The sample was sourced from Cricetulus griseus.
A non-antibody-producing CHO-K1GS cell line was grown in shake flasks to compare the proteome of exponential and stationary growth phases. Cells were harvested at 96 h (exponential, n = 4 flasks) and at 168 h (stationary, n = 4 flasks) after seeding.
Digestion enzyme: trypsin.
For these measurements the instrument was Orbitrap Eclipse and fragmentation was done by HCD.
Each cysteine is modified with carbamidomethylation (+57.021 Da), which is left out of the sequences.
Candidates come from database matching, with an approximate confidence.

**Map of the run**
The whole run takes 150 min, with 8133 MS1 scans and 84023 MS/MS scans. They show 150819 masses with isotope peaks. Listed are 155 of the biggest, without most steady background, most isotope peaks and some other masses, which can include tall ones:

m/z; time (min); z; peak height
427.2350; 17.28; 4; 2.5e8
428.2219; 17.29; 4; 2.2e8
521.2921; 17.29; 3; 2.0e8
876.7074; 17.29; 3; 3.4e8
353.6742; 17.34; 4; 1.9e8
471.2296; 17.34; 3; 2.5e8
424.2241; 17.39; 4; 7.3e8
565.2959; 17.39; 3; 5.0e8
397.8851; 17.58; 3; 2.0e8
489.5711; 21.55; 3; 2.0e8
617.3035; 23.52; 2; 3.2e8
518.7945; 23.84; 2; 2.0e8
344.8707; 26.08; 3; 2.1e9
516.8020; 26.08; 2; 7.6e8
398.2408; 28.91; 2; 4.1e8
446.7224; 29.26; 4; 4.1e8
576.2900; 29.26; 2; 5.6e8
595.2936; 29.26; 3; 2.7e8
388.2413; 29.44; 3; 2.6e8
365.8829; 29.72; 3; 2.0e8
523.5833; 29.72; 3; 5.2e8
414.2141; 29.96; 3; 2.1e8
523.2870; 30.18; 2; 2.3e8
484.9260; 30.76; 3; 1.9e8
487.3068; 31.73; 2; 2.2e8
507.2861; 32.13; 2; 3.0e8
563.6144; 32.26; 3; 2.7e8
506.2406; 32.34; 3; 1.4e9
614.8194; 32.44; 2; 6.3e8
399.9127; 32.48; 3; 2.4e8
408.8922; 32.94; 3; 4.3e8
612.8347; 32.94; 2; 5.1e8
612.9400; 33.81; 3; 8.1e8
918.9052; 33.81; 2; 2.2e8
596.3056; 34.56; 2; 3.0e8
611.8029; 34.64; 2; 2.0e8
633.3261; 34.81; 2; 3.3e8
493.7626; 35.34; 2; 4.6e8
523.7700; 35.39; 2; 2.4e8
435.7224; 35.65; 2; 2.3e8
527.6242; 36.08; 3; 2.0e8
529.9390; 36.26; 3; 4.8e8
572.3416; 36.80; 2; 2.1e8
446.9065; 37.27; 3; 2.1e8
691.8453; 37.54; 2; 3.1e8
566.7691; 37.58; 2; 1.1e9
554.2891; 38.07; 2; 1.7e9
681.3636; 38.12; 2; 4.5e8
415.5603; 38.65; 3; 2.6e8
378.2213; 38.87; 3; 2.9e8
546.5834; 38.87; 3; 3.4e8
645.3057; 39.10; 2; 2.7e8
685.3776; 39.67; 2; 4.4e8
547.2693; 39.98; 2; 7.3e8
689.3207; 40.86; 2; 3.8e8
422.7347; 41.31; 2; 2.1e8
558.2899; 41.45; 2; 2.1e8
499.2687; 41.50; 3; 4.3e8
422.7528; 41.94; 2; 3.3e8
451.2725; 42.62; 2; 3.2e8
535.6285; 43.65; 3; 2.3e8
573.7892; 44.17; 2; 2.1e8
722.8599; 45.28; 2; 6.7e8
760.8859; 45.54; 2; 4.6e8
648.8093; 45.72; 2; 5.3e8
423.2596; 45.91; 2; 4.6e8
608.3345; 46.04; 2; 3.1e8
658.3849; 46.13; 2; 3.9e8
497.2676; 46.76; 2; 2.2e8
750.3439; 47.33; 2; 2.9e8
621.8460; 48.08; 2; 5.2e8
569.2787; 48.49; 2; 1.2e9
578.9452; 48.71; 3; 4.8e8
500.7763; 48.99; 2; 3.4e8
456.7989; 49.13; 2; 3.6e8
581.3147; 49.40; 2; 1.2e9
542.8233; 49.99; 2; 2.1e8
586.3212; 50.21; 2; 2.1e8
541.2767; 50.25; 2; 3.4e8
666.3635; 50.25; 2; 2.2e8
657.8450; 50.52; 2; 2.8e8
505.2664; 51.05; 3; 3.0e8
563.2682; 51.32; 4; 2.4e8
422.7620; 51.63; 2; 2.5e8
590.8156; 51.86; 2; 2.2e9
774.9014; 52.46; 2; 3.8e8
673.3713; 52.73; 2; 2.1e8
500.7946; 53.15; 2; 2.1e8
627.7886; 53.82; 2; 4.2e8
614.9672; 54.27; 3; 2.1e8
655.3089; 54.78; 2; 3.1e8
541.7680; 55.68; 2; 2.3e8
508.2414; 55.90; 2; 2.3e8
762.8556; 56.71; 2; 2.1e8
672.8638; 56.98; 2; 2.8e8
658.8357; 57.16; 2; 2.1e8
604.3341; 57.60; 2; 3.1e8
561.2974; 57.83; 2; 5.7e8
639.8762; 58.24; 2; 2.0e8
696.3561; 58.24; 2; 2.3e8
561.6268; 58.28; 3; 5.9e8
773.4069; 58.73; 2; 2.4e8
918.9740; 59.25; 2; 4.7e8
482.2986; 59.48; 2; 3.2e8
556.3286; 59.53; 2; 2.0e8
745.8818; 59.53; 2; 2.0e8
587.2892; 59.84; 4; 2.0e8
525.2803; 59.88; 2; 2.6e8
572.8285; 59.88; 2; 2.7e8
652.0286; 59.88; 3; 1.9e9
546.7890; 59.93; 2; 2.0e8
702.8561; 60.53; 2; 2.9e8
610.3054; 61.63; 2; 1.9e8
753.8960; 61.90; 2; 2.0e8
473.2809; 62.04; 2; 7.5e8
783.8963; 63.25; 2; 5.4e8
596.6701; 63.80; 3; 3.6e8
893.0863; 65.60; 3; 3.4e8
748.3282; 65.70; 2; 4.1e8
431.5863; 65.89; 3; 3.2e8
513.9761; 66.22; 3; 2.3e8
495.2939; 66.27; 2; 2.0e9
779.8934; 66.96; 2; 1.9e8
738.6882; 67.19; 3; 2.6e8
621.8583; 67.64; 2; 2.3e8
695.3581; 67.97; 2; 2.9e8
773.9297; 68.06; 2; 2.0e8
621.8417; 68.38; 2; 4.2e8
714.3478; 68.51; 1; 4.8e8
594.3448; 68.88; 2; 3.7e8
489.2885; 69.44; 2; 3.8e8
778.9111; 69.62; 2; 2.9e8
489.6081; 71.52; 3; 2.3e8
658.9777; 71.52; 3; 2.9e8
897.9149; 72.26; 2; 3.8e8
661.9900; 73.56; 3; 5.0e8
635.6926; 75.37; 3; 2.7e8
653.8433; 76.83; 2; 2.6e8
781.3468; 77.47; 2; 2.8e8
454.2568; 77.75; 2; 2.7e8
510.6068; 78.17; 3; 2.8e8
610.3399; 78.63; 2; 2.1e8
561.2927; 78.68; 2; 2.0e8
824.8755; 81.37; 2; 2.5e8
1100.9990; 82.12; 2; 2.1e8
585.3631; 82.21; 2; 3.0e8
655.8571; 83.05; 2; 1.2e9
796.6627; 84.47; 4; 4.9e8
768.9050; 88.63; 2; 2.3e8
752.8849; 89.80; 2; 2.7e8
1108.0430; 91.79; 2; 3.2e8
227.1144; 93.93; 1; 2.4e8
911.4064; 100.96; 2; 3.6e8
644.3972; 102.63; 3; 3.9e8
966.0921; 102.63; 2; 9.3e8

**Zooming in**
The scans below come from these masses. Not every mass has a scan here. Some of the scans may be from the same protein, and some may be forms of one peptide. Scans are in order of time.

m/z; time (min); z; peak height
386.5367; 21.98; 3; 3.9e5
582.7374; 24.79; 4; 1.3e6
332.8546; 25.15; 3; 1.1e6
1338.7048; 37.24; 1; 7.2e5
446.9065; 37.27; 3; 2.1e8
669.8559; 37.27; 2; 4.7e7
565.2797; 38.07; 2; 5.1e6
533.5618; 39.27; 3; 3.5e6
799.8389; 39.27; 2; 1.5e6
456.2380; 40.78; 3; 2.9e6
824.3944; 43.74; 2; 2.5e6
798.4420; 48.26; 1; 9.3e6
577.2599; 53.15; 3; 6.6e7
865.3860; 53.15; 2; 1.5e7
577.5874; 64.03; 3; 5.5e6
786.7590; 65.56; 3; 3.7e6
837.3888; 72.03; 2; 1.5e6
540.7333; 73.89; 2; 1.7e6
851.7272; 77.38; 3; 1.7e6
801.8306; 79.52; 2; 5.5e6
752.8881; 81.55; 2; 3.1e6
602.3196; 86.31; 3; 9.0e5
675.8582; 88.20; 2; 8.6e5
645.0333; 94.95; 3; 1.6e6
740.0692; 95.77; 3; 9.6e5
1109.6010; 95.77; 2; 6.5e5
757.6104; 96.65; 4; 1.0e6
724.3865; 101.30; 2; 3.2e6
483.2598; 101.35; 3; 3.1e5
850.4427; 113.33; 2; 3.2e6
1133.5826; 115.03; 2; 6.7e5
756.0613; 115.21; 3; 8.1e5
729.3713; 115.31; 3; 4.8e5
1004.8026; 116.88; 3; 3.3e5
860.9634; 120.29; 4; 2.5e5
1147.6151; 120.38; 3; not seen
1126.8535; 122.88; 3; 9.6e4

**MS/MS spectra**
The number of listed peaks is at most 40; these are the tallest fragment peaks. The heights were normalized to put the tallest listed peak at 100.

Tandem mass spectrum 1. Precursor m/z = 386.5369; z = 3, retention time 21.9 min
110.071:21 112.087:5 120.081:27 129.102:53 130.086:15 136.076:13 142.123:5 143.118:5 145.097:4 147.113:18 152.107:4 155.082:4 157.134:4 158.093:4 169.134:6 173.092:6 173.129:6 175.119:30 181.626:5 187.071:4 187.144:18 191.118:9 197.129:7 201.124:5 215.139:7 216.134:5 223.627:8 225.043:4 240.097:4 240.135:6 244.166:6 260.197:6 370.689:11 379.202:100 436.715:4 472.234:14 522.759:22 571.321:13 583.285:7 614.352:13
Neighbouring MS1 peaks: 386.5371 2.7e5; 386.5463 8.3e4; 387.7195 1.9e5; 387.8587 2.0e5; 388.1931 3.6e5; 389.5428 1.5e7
Peak assignments: {"175.119": "y1 +R", "223.627": "y3^2+ +RD", "379.202": "y6^2+ +PVD", "436.715": "y7^2+ +D", "472.234": "y8^2+ +A", "522.759": "y9^2+ +T", "215.139": "b2 +LT", "158.093": "y1-NH3", "370.689": "y6-NH3^2+", "197.129": "b2-H2O", "187.144": "a2", "145.097": "internal TA-CO", "155.082": "internal TA-H2O", "173.092": "internal TA", "187.071": "internal AD", "583.285": "internal PVDRD", "112.087": "immonium R-NH3"}
Best hit: LTADPVDRDR
Probability correct: 99%

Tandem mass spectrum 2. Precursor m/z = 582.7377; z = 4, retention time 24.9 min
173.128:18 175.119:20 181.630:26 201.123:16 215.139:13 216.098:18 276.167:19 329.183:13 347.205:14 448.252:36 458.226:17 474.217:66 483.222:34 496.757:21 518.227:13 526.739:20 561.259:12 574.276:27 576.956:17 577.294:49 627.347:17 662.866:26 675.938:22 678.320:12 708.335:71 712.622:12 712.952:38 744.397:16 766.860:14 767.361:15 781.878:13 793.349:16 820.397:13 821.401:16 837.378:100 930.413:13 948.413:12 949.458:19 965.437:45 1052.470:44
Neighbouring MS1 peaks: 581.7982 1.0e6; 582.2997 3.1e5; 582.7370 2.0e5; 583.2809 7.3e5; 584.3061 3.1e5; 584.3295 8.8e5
Peak assignments: {"175.119": "y1 +R", "276.167": "y2 +T", "678.320": "y5 +SWE", "793.349": "y6 +D", "930.413": "y7 +H", "675.938": "y17^3+"}
Best hit: SSQMDSHSSSSNYHDSWETR
Probability correct: 90%

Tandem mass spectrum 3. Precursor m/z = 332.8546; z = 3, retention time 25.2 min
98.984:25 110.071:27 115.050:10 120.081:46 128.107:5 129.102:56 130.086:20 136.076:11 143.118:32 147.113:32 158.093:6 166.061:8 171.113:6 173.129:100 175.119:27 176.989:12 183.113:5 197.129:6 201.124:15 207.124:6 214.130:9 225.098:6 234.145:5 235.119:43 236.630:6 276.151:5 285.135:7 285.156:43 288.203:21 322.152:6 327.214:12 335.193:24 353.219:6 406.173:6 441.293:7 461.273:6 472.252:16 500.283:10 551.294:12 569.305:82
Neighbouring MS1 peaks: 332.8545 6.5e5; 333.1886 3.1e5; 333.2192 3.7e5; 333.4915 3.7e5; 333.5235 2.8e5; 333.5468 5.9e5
Peak assignments: {"147.113": "y1 +K", "335.193": "y3 +ST", "472.252": "y4 +H", "236.630": "y4^2+", "569.305": "y5 +P", "285.156": "y5^2+", "115.050": "b2 +GG", "129.102": "y1-H2O", "130.086": "y1-NH3", "551.294": "y5-H2O", "276.151": "y5-H2O^2+", "322.152": "internal PHS", "110.071": "immonium H"}
Best hit: GGLSIPHSTK
Probability correct: 99%

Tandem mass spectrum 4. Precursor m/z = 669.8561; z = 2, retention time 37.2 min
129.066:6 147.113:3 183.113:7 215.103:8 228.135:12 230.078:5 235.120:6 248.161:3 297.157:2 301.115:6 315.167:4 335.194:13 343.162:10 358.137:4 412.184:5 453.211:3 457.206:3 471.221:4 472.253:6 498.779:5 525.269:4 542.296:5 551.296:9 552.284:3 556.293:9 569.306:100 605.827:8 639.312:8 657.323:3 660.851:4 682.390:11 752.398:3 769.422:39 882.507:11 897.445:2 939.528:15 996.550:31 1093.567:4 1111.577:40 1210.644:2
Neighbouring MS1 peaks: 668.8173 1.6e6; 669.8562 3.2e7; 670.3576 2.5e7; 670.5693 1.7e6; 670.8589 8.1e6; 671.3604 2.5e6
Against scan 3, the neutral mass is about 342.16 Da heavier. The peaks in common include scan 3's y1, y3, y4 and y5. Moved by the same mass: scan 3's b2 to 457.206 (b6 here).
Peak assignments: {"147.113": "y1 +K", "248.161": "y2 +T", "335.194": "y3 +S", "472.253": "y4 +H", "569.306": "y5 +P", "682.390": "y6 +I", "769.422": "y7 +S", "882.507": "y8 +L", "939.528": "y9 +G", "996.550": "y10 +G", "498.779": "y10^2+", "1111.577": "y11 +D", "556.293": "y11^2+", "1210.644": "y12 +V", "605.827": "y12^2+", "129.066": "b2 +GA", "228.135": "b3 +V", "343.162": "b4 +D", "457.206": "b6 +GG", "657.323": "b8 +LS", "551.296": "y5-H2O", "1093.567": "y11-H2O", "552.284": "b7-H2O", "639.312": "b8-H2O", "752.398": "b9-H2O", "315.167": "a4", "660.851": "precursor-H2O^2+", "215.103": "internal VD", "230.078": "internal DGG", "235.120": "internal PH"}
Best hit: GAVDGGLSIPHSTK
Probability correct: 99%

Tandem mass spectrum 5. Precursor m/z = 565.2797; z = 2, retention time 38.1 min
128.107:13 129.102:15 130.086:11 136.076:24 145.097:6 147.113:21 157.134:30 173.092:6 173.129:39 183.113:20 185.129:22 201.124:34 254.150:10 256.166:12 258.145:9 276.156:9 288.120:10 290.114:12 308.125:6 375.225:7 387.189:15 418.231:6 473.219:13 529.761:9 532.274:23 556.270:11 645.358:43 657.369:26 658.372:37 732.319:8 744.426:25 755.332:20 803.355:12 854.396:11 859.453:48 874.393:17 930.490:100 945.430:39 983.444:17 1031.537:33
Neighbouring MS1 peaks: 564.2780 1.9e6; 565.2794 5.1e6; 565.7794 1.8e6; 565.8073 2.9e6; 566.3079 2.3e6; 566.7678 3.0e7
Peak assignments: {"147.113": "y1 +K", "276.156": "y2 +E", "418.231": "y4 +AA", "529.761": "y9^2+", "854.396": "b8", "983.444": "b9 +E", "129.102": "y1-H2O", "130.086": "y1-NH3", "258.145": "y2-H2O", "556.270": "precursor-H2O^2+"}
Best hit: APREEEAAEK
Probability correct: 90%

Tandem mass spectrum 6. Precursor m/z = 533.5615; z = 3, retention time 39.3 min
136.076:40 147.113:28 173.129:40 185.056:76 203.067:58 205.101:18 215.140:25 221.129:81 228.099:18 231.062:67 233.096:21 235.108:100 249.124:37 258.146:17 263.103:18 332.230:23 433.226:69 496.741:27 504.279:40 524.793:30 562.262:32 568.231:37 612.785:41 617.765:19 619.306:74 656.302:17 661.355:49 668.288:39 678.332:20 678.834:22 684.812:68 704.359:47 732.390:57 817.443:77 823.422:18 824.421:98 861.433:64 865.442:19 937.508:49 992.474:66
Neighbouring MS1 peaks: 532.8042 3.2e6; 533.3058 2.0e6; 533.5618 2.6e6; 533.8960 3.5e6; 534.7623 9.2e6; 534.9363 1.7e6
Peak assignments: {"147.113": "y1 +K", "332.230": "y3 +KG", "504.279": "y5 +GD", "619.306": "y6 +D", "732.390": "y7 +I", "861.433": "y8 +E", "992.474": "y9 +M", "496.741": "y9^2+", "562.262": "y10^2+ +M", "612.785": "y11^2+ +T", "656.302": "y12^2+ +S", "684.812": "y13^2+ +G", "231.062": "b2 +DD", "203.067": "a2"}
Best hit: DDGSTMMEIDGDKGK
Probability correct: 99%

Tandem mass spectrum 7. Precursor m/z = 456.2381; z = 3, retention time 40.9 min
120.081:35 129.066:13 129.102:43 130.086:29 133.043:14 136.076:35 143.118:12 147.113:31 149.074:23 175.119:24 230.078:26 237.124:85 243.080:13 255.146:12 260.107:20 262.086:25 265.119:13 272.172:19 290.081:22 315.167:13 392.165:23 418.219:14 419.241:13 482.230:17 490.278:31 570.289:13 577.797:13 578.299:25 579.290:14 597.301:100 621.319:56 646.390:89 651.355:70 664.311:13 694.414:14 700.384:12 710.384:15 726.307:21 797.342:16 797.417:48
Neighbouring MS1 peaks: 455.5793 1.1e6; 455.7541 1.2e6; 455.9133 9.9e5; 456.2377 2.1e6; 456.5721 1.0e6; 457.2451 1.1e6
Peak assignments: {"147.113": "y1 +K", "597.301": "y5", "710.384": "y6 +I", "797.417": "y7 +S", "129.066": "b2 +GA", "570.289": "b7", "129.102": "y1-H2O", "130.086": "y1-NH3", "579.290": "y5-H2O", "230.078": "internal DGG", "315.167": "internal GGLS"}
Best hit: GAVDGGLSIPHS(fo)TK
Probability correct: 25%
Not ruled out: GAVDGGLSIPHST(fo)K (15%)
The fragments leave the site open.

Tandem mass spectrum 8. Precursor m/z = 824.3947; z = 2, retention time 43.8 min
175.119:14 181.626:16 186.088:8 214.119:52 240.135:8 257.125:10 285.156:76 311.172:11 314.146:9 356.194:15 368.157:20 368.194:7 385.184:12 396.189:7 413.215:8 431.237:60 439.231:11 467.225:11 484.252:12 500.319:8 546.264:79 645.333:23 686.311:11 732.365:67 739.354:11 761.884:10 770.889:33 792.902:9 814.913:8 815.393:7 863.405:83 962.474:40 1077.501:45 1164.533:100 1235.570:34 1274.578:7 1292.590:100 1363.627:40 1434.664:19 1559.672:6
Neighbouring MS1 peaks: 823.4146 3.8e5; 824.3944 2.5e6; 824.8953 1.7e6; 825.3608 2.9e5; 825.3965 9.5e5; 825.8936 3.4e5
Peak assignments: {"413.215": "y3 +HEK", "686.311": "y6 +DAS", "962.474": "b9", "1077.501": "b10 +D", "1235.570": "b12 +AS", "396.189": "y3-NH3", "815.393": "precursor-H2O^2+"}
Best hit: ALDIYSAVEDASHEK
Probability correct: 30%

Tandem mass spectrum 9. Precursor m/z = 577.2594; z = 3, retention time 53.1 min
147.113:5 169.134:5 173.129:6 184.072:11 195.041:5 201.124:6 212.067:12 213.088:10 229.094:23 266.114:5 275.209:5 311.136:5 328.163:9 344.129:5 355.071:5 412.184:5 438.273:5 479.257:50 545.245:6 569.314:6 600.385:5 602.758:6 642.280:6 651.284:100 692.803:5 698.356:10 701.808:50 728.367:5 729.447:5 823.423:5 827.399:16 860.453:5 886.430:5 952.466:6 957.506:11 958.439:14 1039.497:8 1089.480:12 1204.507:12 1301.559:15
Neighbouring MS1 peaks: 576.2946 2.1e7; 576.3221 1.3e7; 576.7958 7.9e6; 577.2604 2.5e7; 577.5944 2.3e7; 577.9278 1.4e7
Peak assignments: {"147.113": "y1 +K", "275.209": "y2 +K", "438.273": "y3 +Y", "569.314": "y4 +M", "698.356": "y5 +E", "827.399": "y6 +E", "958.439": "y7 +M", "1089.480": "y8 +M", "545.245": "y8^2+", "1204.507": "y9 +D", "602.758": "y9^2+", "1301.559": "y10 +P", "651.284": "y10^2+", "701.808": "y11^2+ +T", "229.094": "b2 +NN", "328.163": "b3 +V", "642.280": "y10-H2O^2+", "692.803": "y11-H2O^2+", "212.067": "b2-NH3", "311.136": "b3-NH3", "412.184": "b4-NH3", "173.129": "internal VT-CO", "201.124": "internal VT", "213.088": "internal PD", "344.129": "internal PDM"}
Best hit: NNVTPDMMEEMYKK
Probability correct: 99%

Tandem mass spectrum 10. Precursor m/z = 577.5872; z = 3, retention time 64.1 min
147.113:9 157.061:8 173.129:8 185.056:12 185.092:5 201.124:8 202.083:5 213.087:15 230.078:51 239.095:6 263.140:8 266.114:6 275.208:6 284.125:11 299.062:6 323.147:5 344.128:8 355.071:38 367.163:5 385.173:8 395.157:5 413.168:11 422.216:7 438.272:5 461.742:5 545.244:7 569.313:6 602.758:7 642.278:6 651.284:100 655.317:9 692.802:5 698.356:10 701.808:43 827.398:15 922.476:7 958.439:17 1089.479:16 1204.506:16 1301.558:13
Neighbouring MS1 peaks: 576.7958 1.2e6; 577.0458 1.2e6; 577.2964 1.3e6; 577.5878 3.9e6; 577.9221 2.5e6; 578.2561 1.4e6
Compared with scan 9, this peptide measures about 0.98 Da heavier. Shared peaks include that scan's y7, y8, y8^2+, y9, y9^2+, y10, y10^2+ and y11^2+. Shifted by that mass: that scan's b2 to 230.078.
Peak assignments: {"147.113": "y1 +K", "275.208": "y2 +K", "438.272": "y3 +Y", "569.313": "y4 +M", "698.356": "y5 +E", "827.398": "y6 +E", "958.439": "y7 +M", "1089.479": "y8 +M", "545.244": "y8^2+", "1204.506": "y9 +D", "602.758": "y9^2+", "1301.558": "y10 +P", "651.284": "y10^2+", "701.808": "y11^2+ +T", "230.078": "b2 +NN(deam)", "642.278": "b6", "692.802": "y11-H2O^2+", "413.168": "b4-NH3", "202.083": "a2", "173.129": "internal VT-CO", "185.092": "internal PD-CO", "201.124": "internal VT", "213.087": "internal PD", "344.128": "internal PDM"}
Best hit: NN(deam)VTPDMMEEMYKK
Probability correct: 80%
Not ruled out: N(deam)NVTPDMMEEMYKK (15%)
The fragments leave the site open.

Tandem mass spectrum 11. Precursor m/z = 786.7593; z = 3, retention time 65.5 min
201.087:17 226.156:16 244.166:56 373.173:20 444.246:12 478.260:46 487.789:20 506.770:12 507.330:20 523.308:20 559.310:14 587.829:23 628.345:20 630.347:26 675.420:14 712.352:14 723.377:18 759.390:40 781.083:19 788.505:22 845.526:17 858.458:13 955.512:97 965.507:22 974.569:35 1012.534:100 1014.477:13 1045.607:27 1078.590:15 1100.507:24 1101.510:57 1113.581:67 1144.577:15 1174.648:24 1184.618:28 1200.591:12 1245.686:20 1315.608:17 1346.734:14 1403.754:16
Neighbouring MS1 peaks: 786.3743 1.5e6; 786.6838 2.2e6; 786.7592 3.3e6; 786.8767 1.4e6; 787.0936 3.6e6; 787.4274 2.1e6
Peak assignments: {"244.166": "y2 +PK", "559.310": "y5 +SDL", "630.347": "y6 +A", "759.390": "y7 +E", "858.458": "y8 +V", "955.512": "y9 +P", "478.260": "y9^2+", "1012.534": "y10 +G", "506.770": "y10^2+", "1113.581": "y11 +T", "1184.618": "y12 +A", "226.156": "b2 +KP", "507.330": "b5 +PLA", "675.420": "b7 +PA", "788.505": "b8 +L", "845.526": "b9 +G", "974.569": "b10 +E", "487.789": "b10^2+", "1045.607": "b11 +A", "523.308": "b11^2+", "1174.648": "b12 +E", "587.829": "b12^2+", "1245.686": "b13 +A", "1346.734": "b14 +T", "1403.754": "b15 +G", "781.083": "precursor-NH3^3+", "201.087": "internal EA", "373.173": "internal AEAT"}
Best hit: KPPLAPALGEAEATGPVEASDLPK
Probability correct: 99%

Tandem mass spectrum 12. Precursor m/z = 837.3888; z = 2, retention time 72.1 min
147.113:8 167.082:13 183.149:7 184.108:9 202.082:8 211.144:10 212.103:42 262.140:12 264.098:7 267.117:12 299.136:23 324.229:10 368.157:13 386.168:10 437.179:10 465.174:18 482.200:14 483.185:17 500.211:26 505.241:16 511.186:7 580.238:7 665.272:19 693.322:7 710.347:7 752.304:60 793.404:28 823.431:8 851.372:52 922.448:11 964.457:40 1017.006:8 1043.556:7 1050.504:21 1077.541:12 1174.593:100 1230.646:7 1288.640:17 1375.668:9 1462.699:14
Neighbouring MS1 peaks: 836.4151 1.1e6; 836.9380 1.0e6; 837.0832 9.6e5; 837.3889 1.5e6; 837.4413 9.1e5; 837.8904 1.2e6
Peak assignments: {"793.404": "y7", "922.448": "y8 +E", "1050.504": "y9 +Q", "511.186": "b4", "267.117": "a2", "368.157": "a3"}
Best hit: MYTDIQEPMFTAAR
Probability correct: 90%

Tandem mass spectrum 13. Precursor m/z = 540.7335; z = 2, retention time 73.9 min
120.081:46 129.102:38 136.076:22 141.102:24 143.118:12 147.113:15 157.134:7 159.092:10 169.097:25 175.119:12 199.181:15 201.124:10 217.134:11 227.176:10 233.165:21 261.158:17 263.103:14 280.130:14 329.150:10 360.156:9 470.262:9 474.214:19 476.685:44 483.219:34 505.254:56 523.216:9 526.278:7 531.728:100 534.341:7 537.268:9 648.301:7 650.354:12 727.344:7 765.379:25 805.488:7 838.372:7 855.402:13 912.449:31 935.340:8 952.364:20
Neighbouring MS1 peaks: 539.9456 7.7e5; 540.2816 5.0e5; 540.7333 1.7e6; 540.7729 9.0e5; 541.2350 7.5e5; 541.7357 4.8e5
Peak assignments: no assignments
Best hit: none found

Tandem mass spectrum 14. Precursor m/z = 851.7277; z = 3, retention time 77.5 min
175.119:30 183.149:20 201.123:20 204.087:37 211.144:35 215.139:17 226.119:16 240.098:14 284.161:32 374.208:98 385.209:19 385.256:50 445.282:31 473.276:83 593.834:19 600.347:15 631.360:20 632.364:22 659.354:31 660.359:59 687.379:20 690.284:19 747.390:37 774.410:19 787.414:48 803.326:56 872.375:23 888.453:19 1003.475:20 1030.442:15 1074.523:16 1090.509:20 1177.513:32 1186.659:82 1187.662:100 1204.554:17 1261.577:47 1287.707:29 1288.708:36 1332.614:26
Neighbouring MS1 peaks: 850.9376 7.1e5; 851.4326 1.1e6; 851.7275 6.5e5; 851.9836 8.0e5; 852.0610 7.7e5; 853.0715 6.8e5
Peak assignments: {"175.119": "y1 +R", "385.256": "y3 +PL", "600.347": "y5 +SQ", "687.379": "y6 +S", "774.410": "y7 +S", "888.453": "y8 +N", "1003.475": "y9 +D", "1090.509": "y10 +S", "1204.554": "y11 +N", "1261.577": "y12 +G", "1332.614": "y13 +A", "690.284": "b6", "240.098": "b2-H2O"}
Best hit: EQFGNNPFSSLAGNSDNSSSQPLR
Probability correct: 99%

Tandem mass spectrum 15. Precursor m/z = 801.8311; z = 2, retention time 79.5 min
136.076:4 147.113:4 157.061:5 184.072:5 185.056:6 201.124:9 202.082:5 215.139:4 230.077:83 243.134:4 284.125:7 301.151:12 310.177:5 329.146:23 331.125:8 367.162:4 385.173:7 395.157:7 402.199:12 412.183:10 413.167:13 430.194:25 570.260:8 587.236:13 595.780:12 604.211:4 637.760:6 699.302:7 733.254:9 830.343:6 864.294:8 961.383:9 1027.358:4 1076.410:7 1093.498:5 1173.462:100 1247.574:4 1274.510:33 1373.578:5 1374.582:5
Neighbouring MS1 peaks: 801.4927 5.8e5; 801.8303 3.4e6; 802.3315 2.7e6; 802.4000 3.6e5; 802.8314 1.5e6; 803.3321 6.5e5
Peak assignments: {"147.113": "y1 +K", "310.177": "y2 +Y", "570.260": "y4 +EM", "699.302": "y5 +E", "830.343": "y6 +M", "961.383": "y7 +M", "1076.410": "y8 +D", "1173.462": "y9 +P", "587.236": "y9^2+", "1274.510": "y10 +T", "637.760": "y10^2+", "1373.578": "y11 +V", "230.077": "b2 +NN(deam)", "329.146": "b3 +V", "430.194": "b4 +T", "412.183": "b4-H2O", "413.167": "b4-NH3", "202.082": "a2", "301.151": "a3", "402.199": "a4", "201.124": "internal VT", "604.211": "internal PDMME", "733.254": "internal PDMMEE", "136.076": "immonium Y", "1374.582": "y11 isotope"}
Best hit: NN(deam)VTPDMMEEMYK
Probability correct: 75%
Not ruled out: N(deam)NVTPDMMEEMYK (20%)
The fragments leave the site open.

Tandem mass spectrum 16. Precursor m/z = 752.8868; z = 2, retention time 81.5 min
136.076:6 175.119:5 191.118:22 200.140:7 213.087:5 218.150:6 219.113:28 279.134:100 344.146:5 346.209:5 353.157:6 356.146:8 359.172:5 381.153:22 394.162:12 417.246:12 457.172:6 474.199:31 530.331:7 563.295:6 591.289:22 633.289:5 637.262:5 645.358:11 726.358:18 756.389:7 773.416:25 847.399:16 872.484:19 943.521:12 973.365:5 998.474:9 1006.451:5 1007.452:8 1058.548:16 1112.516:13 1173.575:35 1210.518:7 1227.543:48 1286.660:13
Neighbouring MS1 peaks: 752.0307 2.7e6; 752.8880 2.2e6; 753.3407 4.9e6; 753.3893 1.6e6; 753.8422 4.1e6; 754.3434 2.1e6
Peak assignments: {"218.150": "y2 +AK", "346.209": "y3 +Q", "417.246": "y4 +A", "530.331": "y5 +I", "645.358": "y6 +D", "773.416": "y7 +Q", "872.484": "y8 +V", "943.521": "y9 +A", "1058.548": "y10 +D", "1173.575": "y11 +D", "1286.660": "y12 +I", "219.113": "b2 +AF", "633.289": "b6", "200.140": "y2-H2O", "756.389": "y7-NH3", "191.118": "a2", "344.146": "internal IDD"}
Best hit: AFIDDAVQDIAQAK
Probability correct: 99%
Another precursor seems to contribute: DAGHPLYPFNDPY, 2+, precursor 753.34. Ions: y2 279.134, b4 381.153, y3 394.162, b6 591.289, b9 998.474, b10 1112.516, b11 1227.543

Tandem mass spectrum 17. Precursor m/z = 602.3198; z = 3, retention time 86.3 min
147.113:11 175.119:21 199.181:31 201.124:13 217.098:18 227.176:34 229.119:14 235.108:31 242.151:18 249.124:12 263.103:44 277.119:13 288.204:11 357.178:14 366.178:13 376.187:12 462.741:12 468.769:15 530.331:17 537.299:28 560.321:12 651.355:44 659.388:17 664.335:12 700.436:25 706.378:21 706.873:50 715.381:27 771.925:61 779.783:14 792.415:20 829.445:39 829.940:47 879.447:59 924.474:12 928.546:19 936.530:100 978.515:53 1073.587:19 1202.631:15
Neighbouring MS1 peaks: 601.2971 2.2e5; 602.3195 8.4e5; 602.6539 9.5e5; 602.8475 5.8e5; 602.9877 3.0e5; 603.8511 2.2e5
Peak assignments: {"175.119": "y1 +R", "288.204": "y2 +L", "936.530": "y7", "468.769": "y7^2+", "1073.587": "y8 +H", "537.299": "y8^2+", "1202.631": "y9 +E", "651.355": "y10^2+ +V", "715.381": "y11^2+ +Q", "771.925": "y12^2+ +L", "829.445": "y13^2+ +D", "263.103": "b2 +FD", "376.187": "b3 +L", "659.388": "y5-NH3", "706.378": "y11-H2O^2+", "706.873": "y11-NH3^2+", "235.108": "a2", "199.181": "internal LL-CO", "201.124": "internal DL-CO", "227.176": "internal LL", "229.119": "internal DL", "242.151": "internal LQ", "357.178": "internal DLQ", "366.178": "internal VEH", "829.940": "y13^2+ isotope"}
Best hit: FDLQVEHPYQFLLR
Probability correct: 99%

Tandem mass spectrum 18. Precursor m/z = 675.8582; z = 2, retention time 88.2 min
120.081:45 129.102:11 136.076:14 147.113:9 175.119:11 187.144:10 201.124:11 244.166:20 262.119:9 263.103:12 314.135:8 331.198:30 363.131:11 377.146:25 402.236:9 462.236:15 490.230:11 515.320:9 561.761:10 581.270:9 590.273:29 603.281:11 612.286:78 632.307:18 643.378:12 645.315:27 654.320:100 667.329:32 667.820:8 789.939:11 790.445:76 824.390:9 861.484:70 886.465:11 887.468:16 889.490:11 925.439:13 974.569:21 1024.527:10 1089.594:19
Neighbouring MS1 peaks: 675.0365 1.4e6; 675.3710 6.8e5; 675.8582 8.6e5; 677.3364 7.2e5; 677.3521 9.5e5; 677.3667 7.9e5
Peak assignments: {"147.113": "y1 +K", "244.166": "y2 +P", "331.198": "y3 +S", "402.236": "y4 +A", "515.320": "y5 +L", "643.378": "y6 +Q", "790.445": "y7 +F", "861.484": "y8 +A", "974.569": "y9 +L", "1089.594": "y10 +D", "262.119": "b3 +GGF", "377.146": "b4 +D", "490.230": "b5 +L", "129.102": "y1-H2O", "462.236": "a5", "263.103": "internal FD", "120.081": "immonium F"}
Best hit: GGFDLAFQLASPK
Probability correct: 99%

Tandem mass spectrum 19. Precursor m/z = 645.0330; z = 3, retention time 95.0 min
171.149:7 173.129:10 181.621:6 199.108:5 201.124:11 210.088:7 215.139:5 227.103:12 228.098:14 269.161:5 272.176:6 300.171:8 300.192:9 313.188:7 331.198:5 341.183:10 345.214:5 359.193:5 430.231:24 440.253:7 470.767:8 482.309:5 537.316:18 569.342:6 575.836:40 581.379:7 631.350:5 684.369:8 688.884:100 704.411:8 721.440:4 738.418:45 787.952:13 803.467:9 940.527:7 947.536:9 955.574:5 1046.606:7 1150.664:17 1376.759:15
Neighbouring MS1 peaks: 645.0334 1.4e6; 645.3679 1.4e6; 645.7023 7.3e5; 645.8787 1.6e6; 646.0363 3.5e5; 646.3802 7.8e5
Peak assignments: {"430.231": "y4", "803.467": "y7 +FLL", "940.527": "y8 +H", "470.767": "y8^2+", "1150.664": "y10 +PL", "575.836": "y10^2+", "1376.759": "y12 +PE", "688.884": "y12^2+", "738.418": "y13^2+ +V", "787.952": "y14^2+ +V", "359.193": "b4", "631.350": "y11-H2O^2+", "228.098": "b3-H2O", "341.183": "b4-H2O", "440.253": "b5-H2O", "331.198": "a4", "173.129": "internal SI-CO", "199.108": "internal PE-CO", "201.124": "internal SI", "227.103": "internal PE", "300.192": "internal SIV", "721.440": "internal PLHFLL"}
Best hit: GTSIVVPEPLHFLLPGEK
Probability correct: 90%

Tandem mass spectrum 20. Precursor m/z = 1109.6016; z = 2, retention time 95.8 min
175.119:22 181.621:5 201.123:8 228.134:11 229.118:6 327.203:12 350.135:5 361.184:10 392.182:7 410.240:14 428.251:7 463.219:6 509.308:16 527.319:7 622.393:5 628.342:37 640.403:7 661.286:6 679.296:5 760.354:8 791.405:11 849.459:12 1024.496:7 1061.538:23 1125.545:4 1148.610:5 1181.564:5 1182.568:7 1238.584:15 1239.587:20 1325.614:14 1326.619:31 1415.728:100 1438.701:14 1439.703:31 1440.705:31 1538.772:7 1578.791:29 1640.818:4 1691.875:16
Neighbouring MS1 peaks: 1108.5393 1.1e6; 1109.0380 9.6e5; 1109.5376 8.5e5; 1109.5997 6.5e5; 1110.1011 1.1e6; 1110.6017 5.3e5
Peak assignments: {"175.119": "y1 +R", "849.459": "y7", "1061.538": "y9 +PD", "1415.728": "y13", "1578.791": "y14 +Y", "1691.875": "y15 +L", "228.134": "b2 +NL", "327.203": "b3 +V", "428.251": "b4 +T", "527.319": "b5 +V", "640.403": "b6 +L", "410.240": "b4-H2O", "509.308": "b5-H2O", "622.393": "b6-H2O", "201.123": "internal VT"}
Best hit: NLVTVLYPSGIPDAQLQAYR
Probability correct: 90%
Another precursor seems to contribute: DLYANTVLSGGTTMYPGIADR, 2+, precursor 1108.04. Ions: b2 229.118, y3 361.184, b3 392.182, b4 463.219, y6 628.342, y7 791.405, y11 1181.564, y12 1238.584, y13 1325.614, y14 1438.701

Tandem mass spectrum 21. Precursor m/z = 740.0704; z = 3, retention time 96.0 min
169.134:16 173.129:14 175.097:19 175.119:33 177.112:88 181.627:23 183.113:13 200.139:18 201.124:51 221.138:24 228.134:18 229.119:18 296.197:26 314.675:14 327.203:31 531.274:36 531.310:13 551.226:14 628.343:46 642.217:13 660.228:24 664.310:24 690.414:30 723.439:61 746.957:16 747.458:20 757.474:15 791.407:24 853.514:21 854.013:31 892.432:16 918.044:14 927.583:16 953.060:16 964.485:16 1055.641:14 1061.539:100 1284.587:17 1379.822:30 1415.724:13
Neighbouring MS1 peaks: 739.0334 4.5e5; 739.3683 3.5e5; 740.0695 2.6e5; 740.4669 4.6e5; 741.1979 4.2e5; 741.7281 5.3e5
Same neutral mass as scan 20, at another charge and at about the same time. The peaks in common include that scan's b2, b3, y1, y9 and y13.
Peak assignments: {"175.119": "y1 +R", "964.485": "y8", "1061.539": "y9 +P", "531.274": "y9^2+", "1415.724": "y13", "228.134": "b2 +NL", "327.203": "b3 +V", "200.139": "a2"}
Best hit: NLVTVLYPSGIPDAQLQAYR
Probability correct: 90%

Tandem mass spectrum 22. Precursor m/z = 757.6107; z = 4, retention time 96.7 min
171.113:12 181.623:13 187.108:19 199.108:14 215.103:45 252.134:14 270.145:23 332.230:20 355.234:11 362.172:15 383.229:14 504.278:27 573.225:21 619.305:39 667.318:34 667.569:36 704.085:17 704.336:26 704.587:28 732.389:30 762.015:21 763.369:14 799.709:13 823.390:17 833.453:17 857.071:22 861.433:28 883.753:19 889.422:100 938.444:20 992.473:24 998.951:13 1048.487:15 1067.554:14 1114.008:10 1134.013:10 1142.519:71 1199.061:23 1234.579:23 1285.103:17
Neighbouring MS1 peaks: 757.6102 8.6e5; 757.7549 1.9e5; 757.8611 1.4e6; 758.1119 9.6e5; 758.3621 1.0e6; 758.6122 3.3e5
Relative to scan 6, the neutral mass is about 1428.75 Da heavier. The peaks in common include scan 6's y3, y5, y6, y7, y8 and y9.
Peak assignments: {"332.230": "y3 +KGK", "504.278": "y5 +GD", "619.305": "y6 +D", "732.389": "y7 +I", "861.433": "y8 +E", "992.473": "y9 +M", "998.951": "y18^2+", "1048.487": "y19^2+ +V", "1114.008": "y20^2+ +M", "1142.519": "y21^2+ +G", "762.015": "y21^3+", "1199.061": "y22^2+ +I", "799.709": "y22^3+", "1234.579": "y23^2+ +A", "823.390": "y23^3+", "1285.103": "y24^2+ +T", "857.071": "y24^3+", "889.422": "y25^3+ +P", "667.318": "y25^4+", "938.444": "y26^3+ +F", "704.085": "y26^4+", "215.103": "b2 +VD", "362.172": "b3 +F", "1134.013": "y21-NH3^2+", "187.108": "a2", "171.113": "internal IG", "199.108": "internal PT", "252.134": "internal PTA-H2O", "270.145": "internal PTA", "383.229": "internal PTAI", "667.569": "y25^4+ isotope", "704.336": "y26^4+ isotope", "704.587": "y26^4+ 2nd isotope"}
Best hit: VDFPTAIGMVLERDDGSTMMEIDGDKGK
Probability correct: 99%

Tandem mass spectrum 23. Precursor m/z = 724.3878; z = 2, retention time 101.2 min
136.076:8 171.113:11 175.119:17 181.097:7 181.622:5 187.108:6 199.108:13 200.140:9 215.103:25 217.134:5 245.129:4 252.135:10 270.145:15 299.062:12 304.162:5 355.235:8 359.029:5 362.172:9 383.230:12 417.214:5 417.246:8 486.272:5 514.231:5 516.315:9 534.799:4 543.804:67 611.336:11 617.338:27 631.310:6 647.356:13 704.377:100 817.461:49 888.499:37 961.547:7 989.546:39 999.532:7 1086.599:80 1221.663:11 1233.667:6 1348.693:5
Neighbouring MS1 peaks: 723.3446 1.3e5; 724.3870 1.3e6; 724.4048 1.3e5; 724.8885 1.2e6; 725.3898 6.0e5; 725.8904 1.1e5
Peak assignments: {"175.119": "y1 +R", "304.162": "y2 +E", "417.246": "y3 +L", "516.315": "y4 +V", "647.356": "y5 +M", "704.377": "y6 +G", "817.461": "y7 +I", "888.499": "y8 +A", "989.546": "y9 +T", "1086.599": "y10 +P", "543.804": "y10^2+", "1233.667": "y11 +F", "617.338": "y11^2+", "1348.693": "y12 +D", "215.103": "b2 +VD", "362.172": "b3 +F", "631.310": "b6 +PTA", "486.272": "y9-H2O^2+", "534.799": "y10-H2O^2+", "187.108": "a2", "171.113": "internal IG", "181.097": "internal PT-H2O", "199.108": "internal PT", "217.134": "internal FP-CO", "245.129": "internal FP", "252.135": "internal PTA-H2O", "270.145": "internal PTA", "383.230": "internal PTAI", "417.214": "internal FPTA"}
Best hit: VDFPTAIGMVLER
Probability correct: 99%

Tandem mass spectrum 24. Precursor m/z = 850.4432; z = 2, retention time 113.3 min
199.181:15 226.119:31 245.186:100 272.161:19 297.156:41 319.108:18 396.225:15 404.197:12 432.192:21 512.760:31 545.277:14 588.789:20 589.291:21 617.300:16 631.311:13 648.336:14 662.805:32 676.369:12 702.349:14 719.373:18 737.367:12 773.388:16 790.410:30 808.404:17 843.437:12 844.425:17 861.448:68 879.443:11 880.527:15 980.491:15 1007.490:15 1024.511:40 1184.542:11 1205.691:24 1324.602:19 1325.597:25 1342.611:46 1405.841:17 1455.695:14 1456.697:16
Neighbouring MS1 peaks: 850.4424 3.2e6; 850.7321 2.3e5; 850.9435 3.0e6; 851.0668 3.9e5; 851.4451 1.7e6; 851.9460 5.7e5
Peak assignments: {"245.186": "y2 +LL", "676.369": "y6", "648.336": "b6", "719.373": "b7 +A", "790.410": "b8 +A", "861.448": "b9 +A", "1024.511": "b10 +Y", "1184.542": "b11 +C", "1342.611": "b13 +TG", "1455.695": "b14 +L", "631.311": "b6-NH3", "702.349": "b7-NH3", "773.388": "b8-NH3", "843.437": "b9-H2O", "844.425": "b9-NH3", "1007.490": "b10-NH3", "1324.602": "b13-H2O", "272.161": "internal GLT", "319.108": "internal CTG", "432.192": "internal CTGL", "1325.597": "b13-H2O isotope", "1456.697": "b14 isotope"}
Best hit: VGLTNYAAAYCTGLLL
Probability correct: 99%

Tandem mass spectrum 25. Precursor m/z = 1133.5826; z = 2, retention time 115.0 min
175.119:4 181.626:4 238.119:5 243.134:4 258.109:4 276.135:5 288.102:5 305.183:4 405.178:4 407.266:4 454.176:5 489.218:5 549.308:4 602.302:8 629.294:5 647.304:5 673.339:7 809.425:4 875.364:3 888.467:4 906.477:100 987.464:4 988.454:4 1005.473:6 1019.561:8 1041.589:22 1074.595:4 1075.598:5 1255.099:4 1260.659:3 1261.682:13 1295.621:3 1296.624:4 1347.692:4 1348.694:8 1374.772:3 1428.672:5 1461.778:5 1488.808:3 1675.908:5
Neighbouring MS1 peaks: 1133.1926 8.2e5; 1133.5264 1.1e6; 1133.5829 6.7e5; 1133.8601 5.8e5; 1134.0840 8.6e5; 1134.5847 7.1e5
Peak assignments: {"305.183": "y3 +ASK", "549.308": "y5 +MI", "809.425": "y7 +PY", "906.477": "y8 +P", "1019.561": "y9 +I", "1261.682": "y11 +EL", "1374.772": "y12 +I", "1488.808": "y13 +N", "243.134": "b2 +EL", "647.304": "b5 +FQE", "1005.473": "b8 +MNI", "888.467": "y8-H2O", "629.294": "b5-H2O", "875.364": "b7-NH3", "987.464": "b8-H2O", "988.454": "b8-NH3", "258.109": "internal QE", "276.135": "internal FQ", "405.178": "internal FQE", "489.218": "internal PPYM", "602.302": "internal PPYMI", "673.339": "internal PPYMIA"}
Best hit: ELFQEMNIELIPPYMIASK
Probability correct: 99%

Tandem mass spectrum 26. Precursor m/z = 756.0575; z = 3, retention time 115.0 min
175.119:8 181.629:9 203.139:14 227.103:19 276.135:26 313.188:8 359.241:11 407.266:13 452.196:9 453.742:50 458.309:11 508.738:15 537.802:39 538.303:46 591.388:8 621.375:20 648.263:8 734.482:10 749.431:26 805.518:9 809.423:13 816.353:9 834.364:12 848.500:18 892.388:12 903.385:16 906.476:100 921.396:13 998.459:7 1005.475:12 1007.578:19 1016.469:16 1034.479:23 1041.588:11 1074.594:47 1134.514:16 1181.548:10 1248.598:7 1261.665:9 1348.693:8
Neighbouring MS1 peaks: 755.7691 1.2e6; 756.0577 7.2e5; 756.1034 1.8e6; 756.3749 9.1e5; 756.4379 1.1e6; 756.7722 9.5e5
The same neutral mass as scan 25, at another charge and at about the same time. The peaks in common include that scan's b8, y7 and y8.
Peak assignments: {"809.423": "y7", "906.476": "y8 +P", "453.742": "y8^2+", "892.388": "b7", "1005.475": "b8 +I", "1134.514": "b9 +E"}
Best hit: ELFQEMNIELIPPYMIASK
Probability correct: 90%
Another precursor seems to contribute: LAPPLVTLLSGEPEVQYVALR, 3+, precursor 755.77. Ions: y1 175.119, y3 359.241, y4 458.309, b6 591.388, y5 621.375, y6 749.431, b8 805.518, y7 848.500, y9 1074.594

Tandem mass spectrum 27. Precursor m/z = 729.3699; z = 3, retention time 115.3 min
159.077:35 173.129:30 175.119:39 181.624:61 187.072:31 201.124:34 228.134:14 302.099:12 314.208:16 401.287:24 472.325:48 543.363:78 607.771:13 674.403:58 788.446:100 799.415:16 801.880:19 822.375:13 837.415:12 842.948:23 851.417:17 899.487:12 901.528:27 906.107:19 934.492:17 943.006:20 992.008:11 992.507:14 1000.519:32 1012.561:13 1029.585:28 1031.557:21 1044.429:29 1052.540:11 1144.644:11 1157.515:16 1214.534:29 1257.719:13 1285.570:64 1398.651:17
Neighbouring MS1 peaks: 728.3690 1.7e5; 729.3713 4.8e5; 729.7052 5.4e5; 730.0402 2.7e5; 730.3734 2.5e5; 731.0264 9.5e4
Peak assignments: {"175.119": "y1 +R", "401.287": "y3 +LL", "472.325": "y4 +A", "543.363": "y5 +A", "674.403": "y6 +M", "788.446": "y7 +N", "901.528": "y8 +L", "1029.585": "y10 +GA", "842.948": "y15^2+", "899.487": "y16^2+ +L", "943.006": "y17^2+ +S", "1000.519": "y18^2+ +D", "187.072": "b2 +DA", "302.099": "b3 +D", "1044.429": "b9", "1157.515": "b10 +L", "1214.534": "b11 +G", "607.771": "b11^2+", "1285.570": "b12 +A", "1398.651": "b13 +L", "822.375": "b15^2+ +NM", "1012.561": "y10-NH3", "934.492": "y17-NH3^2+", "992.008": "y18-NH3^2+", "159.077": "a2", "173.129": "internal SL-CO", "201.124": "internal SL", "228.134": "internal LN", "992.507": "y18-NH3^2+ isotope"}
Best hit: DADSLFEHELGALNMAALLR
Probability correct: 99%

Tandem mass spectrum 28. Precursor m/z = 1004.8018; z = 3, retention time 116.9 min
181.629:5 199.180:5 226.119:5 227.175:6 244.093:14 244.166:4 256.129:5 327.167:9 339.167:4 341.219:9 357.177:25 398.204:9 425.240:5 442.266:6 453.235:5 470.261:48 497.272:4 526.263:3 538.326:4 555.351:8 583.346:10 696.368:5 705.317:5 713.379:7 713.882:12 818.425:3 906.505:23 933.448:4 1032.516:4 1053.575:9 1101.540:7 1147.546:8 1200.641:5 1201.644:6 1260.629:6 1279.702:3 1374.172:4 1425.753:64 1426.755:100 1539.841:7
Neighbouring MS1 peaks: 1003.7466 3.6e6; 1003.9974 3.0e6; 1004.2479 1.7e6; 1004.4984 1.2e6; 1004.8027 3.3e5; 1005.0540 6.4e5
Peak assignments: {"244.166": "y2 +PK", "818.425": "y7", "933.448": "y8 +D", "1032.516": "y9 +V", "1147.546": "y10 +D", "1260.629": "y11 +I"}
Best hit: EDPQEEEKMPDPLDVIDVDWSGLMPK
Probability correct: 60%
Another precursor seems to contribute: IINELPQFFPLGLIQHE, 2+, precursor 1004.55. Ions: b2 227.175, b3 341.219, b4 470.261, y4 526.263, b5 583.346, y6 696.368, y8 906.505, y9 1053.575, y10 1200.641, y12 1425.753

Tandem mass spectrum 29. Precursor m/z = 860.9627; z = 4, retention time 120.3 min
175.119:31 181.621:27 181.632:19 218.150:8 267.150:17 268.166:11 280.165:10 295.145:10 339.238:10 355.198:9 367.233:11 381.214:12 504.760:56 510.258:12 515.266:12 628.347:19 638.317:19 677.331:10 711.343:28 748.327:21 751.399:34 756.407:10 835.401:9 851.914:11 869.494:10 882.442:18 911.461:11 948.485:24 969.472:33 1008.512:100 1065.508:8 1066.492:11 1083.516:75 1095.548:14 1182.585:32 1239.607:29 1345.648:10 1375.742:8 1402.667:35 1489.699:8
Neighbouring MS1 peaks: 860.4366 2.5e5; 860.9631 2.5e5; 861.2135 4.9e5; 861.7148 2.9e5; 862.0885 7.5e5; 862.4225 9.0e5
Peak assignments: {"175.119": "y1 +R", "711.343": "y7", "911.461": "y9 +SL", "1008.512": "y10 +P", "504.760": "y10^2+", "515.266": "b5", "628.347": "b6 +L", "756.407": "b7 +Q", "869.494": "b8 +I", "268.166": "internal PGL", "355.198": "internal PSLG", "367.233": "internal PGLV"}
Best hit: AMQALLQIQQGLQTLQTEAPGLVPSLGSFGTSR
Probability correct: 90%

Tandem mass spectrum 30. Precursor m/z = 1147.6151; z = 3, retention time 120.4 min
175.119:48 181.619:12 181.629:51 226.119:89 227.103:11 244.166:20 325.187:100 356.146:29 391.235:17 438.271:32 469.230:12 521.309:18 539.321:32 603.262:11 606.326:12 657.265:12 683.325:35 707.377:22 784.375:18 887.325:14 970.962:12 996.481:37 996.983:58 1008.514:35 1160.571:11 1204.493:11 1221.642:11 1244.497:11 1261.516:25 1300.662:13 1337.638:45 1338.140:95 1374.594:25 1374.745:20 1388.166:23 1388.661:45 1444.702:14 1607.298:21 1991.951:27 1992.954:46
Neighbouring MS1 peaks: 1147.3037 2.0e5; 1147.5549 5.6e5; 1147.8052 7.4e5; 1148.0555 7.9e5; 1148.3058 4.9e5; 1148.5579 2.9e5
Peak assignments: {"175.119": "y1 +R", "1008.514": "y10", "1374.745": "y14"}
Best hit: AMQALLQIQQGLQTLQTEAPGLVPSLGSFGTSR
Probability correct: 45%
Not ruled out: FPLEEPAPPGPRPLPWPPSNDEAAKIQAPPPK (15%)
Different peptides fit this precursor.

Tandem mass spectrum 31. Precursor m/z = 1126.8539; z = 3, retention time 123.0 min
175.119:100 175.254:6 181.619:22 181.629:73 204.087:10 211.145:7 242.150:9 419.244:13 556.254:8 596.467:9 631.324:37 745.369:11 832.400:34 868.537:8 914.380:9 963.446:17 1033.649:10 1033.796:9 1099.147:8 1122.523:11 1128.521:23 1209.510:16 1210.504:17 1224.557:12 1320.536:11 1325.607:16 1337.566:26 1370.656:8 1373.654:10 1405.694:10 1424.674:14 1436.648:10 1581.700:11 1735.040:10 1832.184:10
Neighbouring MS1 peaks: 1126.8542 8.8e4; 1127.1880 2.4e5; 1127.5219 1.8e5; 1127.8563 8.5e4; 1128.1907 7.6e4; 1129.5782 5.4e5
Peak assignments: {"175.119": "y1 +R", "419.244": "y3 +LM", "631.324": "y5 +PD", "745.369": "y6 +N", "832.400": "y7 +S", "963.446": "y8 +M", "1209.510": "y10 +DM", "1337.566": "y11 +Q", "1436.648": "y12 +V", "242.150": "b2 +QL", "1320.536": "y11-NH3", "556.254": "b5-H2O", "914.380": "b8-NH3", "211.145": "internal PL", "1210.504": "y10 isotope"}
Best hit: QLMSNPEMLSQIMDNPLVQDMMSNPDLMR
Probability correct: 90%

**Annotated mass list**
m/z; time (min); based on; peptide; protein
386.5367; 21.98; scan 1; LTADPVDRDR; Zc3h13
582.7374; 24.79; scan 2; SSQMDSHSSSSNYHDSWETR; Zc3h13
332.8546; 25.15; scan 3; GGLSIPHSTK; Rpl5
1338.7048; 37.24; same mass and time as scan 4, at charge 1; GAVDGGLSIPHSTK; Rpl5
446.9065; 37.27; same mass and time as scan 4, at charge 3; GAVDGGLSIPHSTK; Rpl5
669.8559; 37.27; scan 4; GAVDGGLSIPHSTK; Rpl5
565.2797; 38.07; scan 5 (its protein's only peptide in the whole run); APREEEAAEK; Dhx34 (rests on one peptide)
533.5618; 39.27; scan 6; DDGSTMMEIDGDKGK; Actl6a
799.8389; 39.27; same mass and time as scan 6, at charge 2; DDGSTMMEIDGDKGK; Actl6a
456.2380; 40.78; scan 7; GAVDGGLSIPHS(fo)TK (only a guess); Rpl5, if the peptide is right
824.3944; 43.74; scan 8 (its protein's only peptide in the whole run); ALDIYSAVEDASHEK (only a guess); Cartpt, if the peptide is right (rests on one peptide)
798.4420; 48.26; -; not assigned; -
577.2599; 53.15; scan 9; NNVTPDMMEEMYKK; Rpl5
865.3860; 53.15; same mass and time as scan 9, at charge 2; NNVTPDMMEEMYKK; Rpl5
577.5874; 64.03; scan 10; NN(deam)VTPDMMEEMYKK (site uncertain); Rpl5
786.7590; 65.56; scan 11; KPPLAPALGEAEATGPVEASDLPK; Ccnk
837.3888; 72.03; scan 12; MYTDIQEPMFTAAR; Ubqln4
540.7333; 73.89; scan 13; not assigned; -
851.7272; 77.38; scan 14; EQFGNNPFSSLAGNSDNSSSQPLR; Ubqln4
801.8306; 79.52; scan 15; NN(deam)VTPDMMEEMYK (site uncertain); Rpl5
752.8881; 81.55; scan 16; AFIDDAVQDIAQAK; Klhdc4
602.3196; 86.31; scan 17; FDLQVEHPYQFLLR; Ccnk
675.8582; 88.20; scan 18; GGFDLAFQLASPK; Ufsp2
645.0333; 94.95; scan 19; GTSIVVPEPLHFLLPGEK; Ufsp2
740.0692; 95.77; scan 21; NLVTVLYPSGIPDAQLQAYR; Ufsp2
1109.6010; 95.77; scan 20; NLVTVLYPSGIPDAQLQAYR; Ufsp2
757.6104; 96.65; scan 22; VDFPTAIGMVLERDDGSTMMEIDGDKGK; Actl6a
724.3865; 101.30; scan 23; VDFPTAIGMVLER; Actl6a
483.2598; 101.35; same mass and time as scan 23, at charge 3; VDFPTAIGMVLER; Actl6a
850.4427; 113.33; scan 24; VGLTNYAAAYCTGLLL; Rpl5
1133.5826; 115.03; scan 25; ELFQEMNIELIPPYMIASK; Actl6a
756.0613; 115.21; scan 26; ELFQEMNIELIPPYMIASK; Actl6a
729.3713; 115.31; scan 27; DADSLFEHELGALNMAALLR; Zc3h13
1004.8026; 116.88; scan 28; EDPQEEEKMPDPLDVIDVDWSGLMPK (uncertain); Zc3h13, if the peptide is right
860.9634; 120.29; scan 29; AMQALLQIQQGLQTLQTEAPGLVPSLGSFGTSR; Ubqln4
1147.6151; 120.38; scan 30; AMQALLQIQQGLQTLQTEAPGLVPSLGSFGTSR (only a guess); Ubqln4, if the peptide is right
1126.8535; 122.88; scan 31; QLMSNPEMLSQIMDNPLVQDMMSNPDLMR; Ubqln4

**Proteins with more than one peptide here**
- Scans 1, 2 and 27: 3 peptides of Zinc finger CCCH domain-containing protein 13 isoform X1 (Zc3h13, A0A8C2M6R7). These scans cover residues 648-667, 1433-1442 and 1628-1647 of its 1738 residues. Scan 28 may belong here too.
- Scans 3, 4, 9, 10, 15 and 24: 5 peptides of Large ribosomal subunit protein uL18 (Rpl5, A0A3L7HAC5). These scans cover residues 90-105, 165-178 and 229-242 of its 297 residues. Scan 7 may belong here too.
- Scans 6, 22, 23, 25 and 26: 4 peptides of Actin-like protein 6A (Actl6a, G3I1D2). These scans cover residues 35-62 and 208-226 of its 429 residues.
- Scans 11 and 17: 2 peptides of Cyclin-K (Ccnk, A0A9J7K660). These scans cover residues 153-166 and 378-401 of its 583 residues.
- Scans 12, 14, 29 and 31: 4 peptides of Ubiquilin-4 (Ubqln4, A0A8C2ML72). These scans cover residues 184-212, 281-318 and 461-493 of its 597 residues. Scan 30 may belong here too.
- Scans 18, 19, 20 and 21: 3 peptides of Ufm1-specific protease 2 (Ufsp2, G3I3L7). These scans cover residues 9-21 and 182-219 of its 461 residues.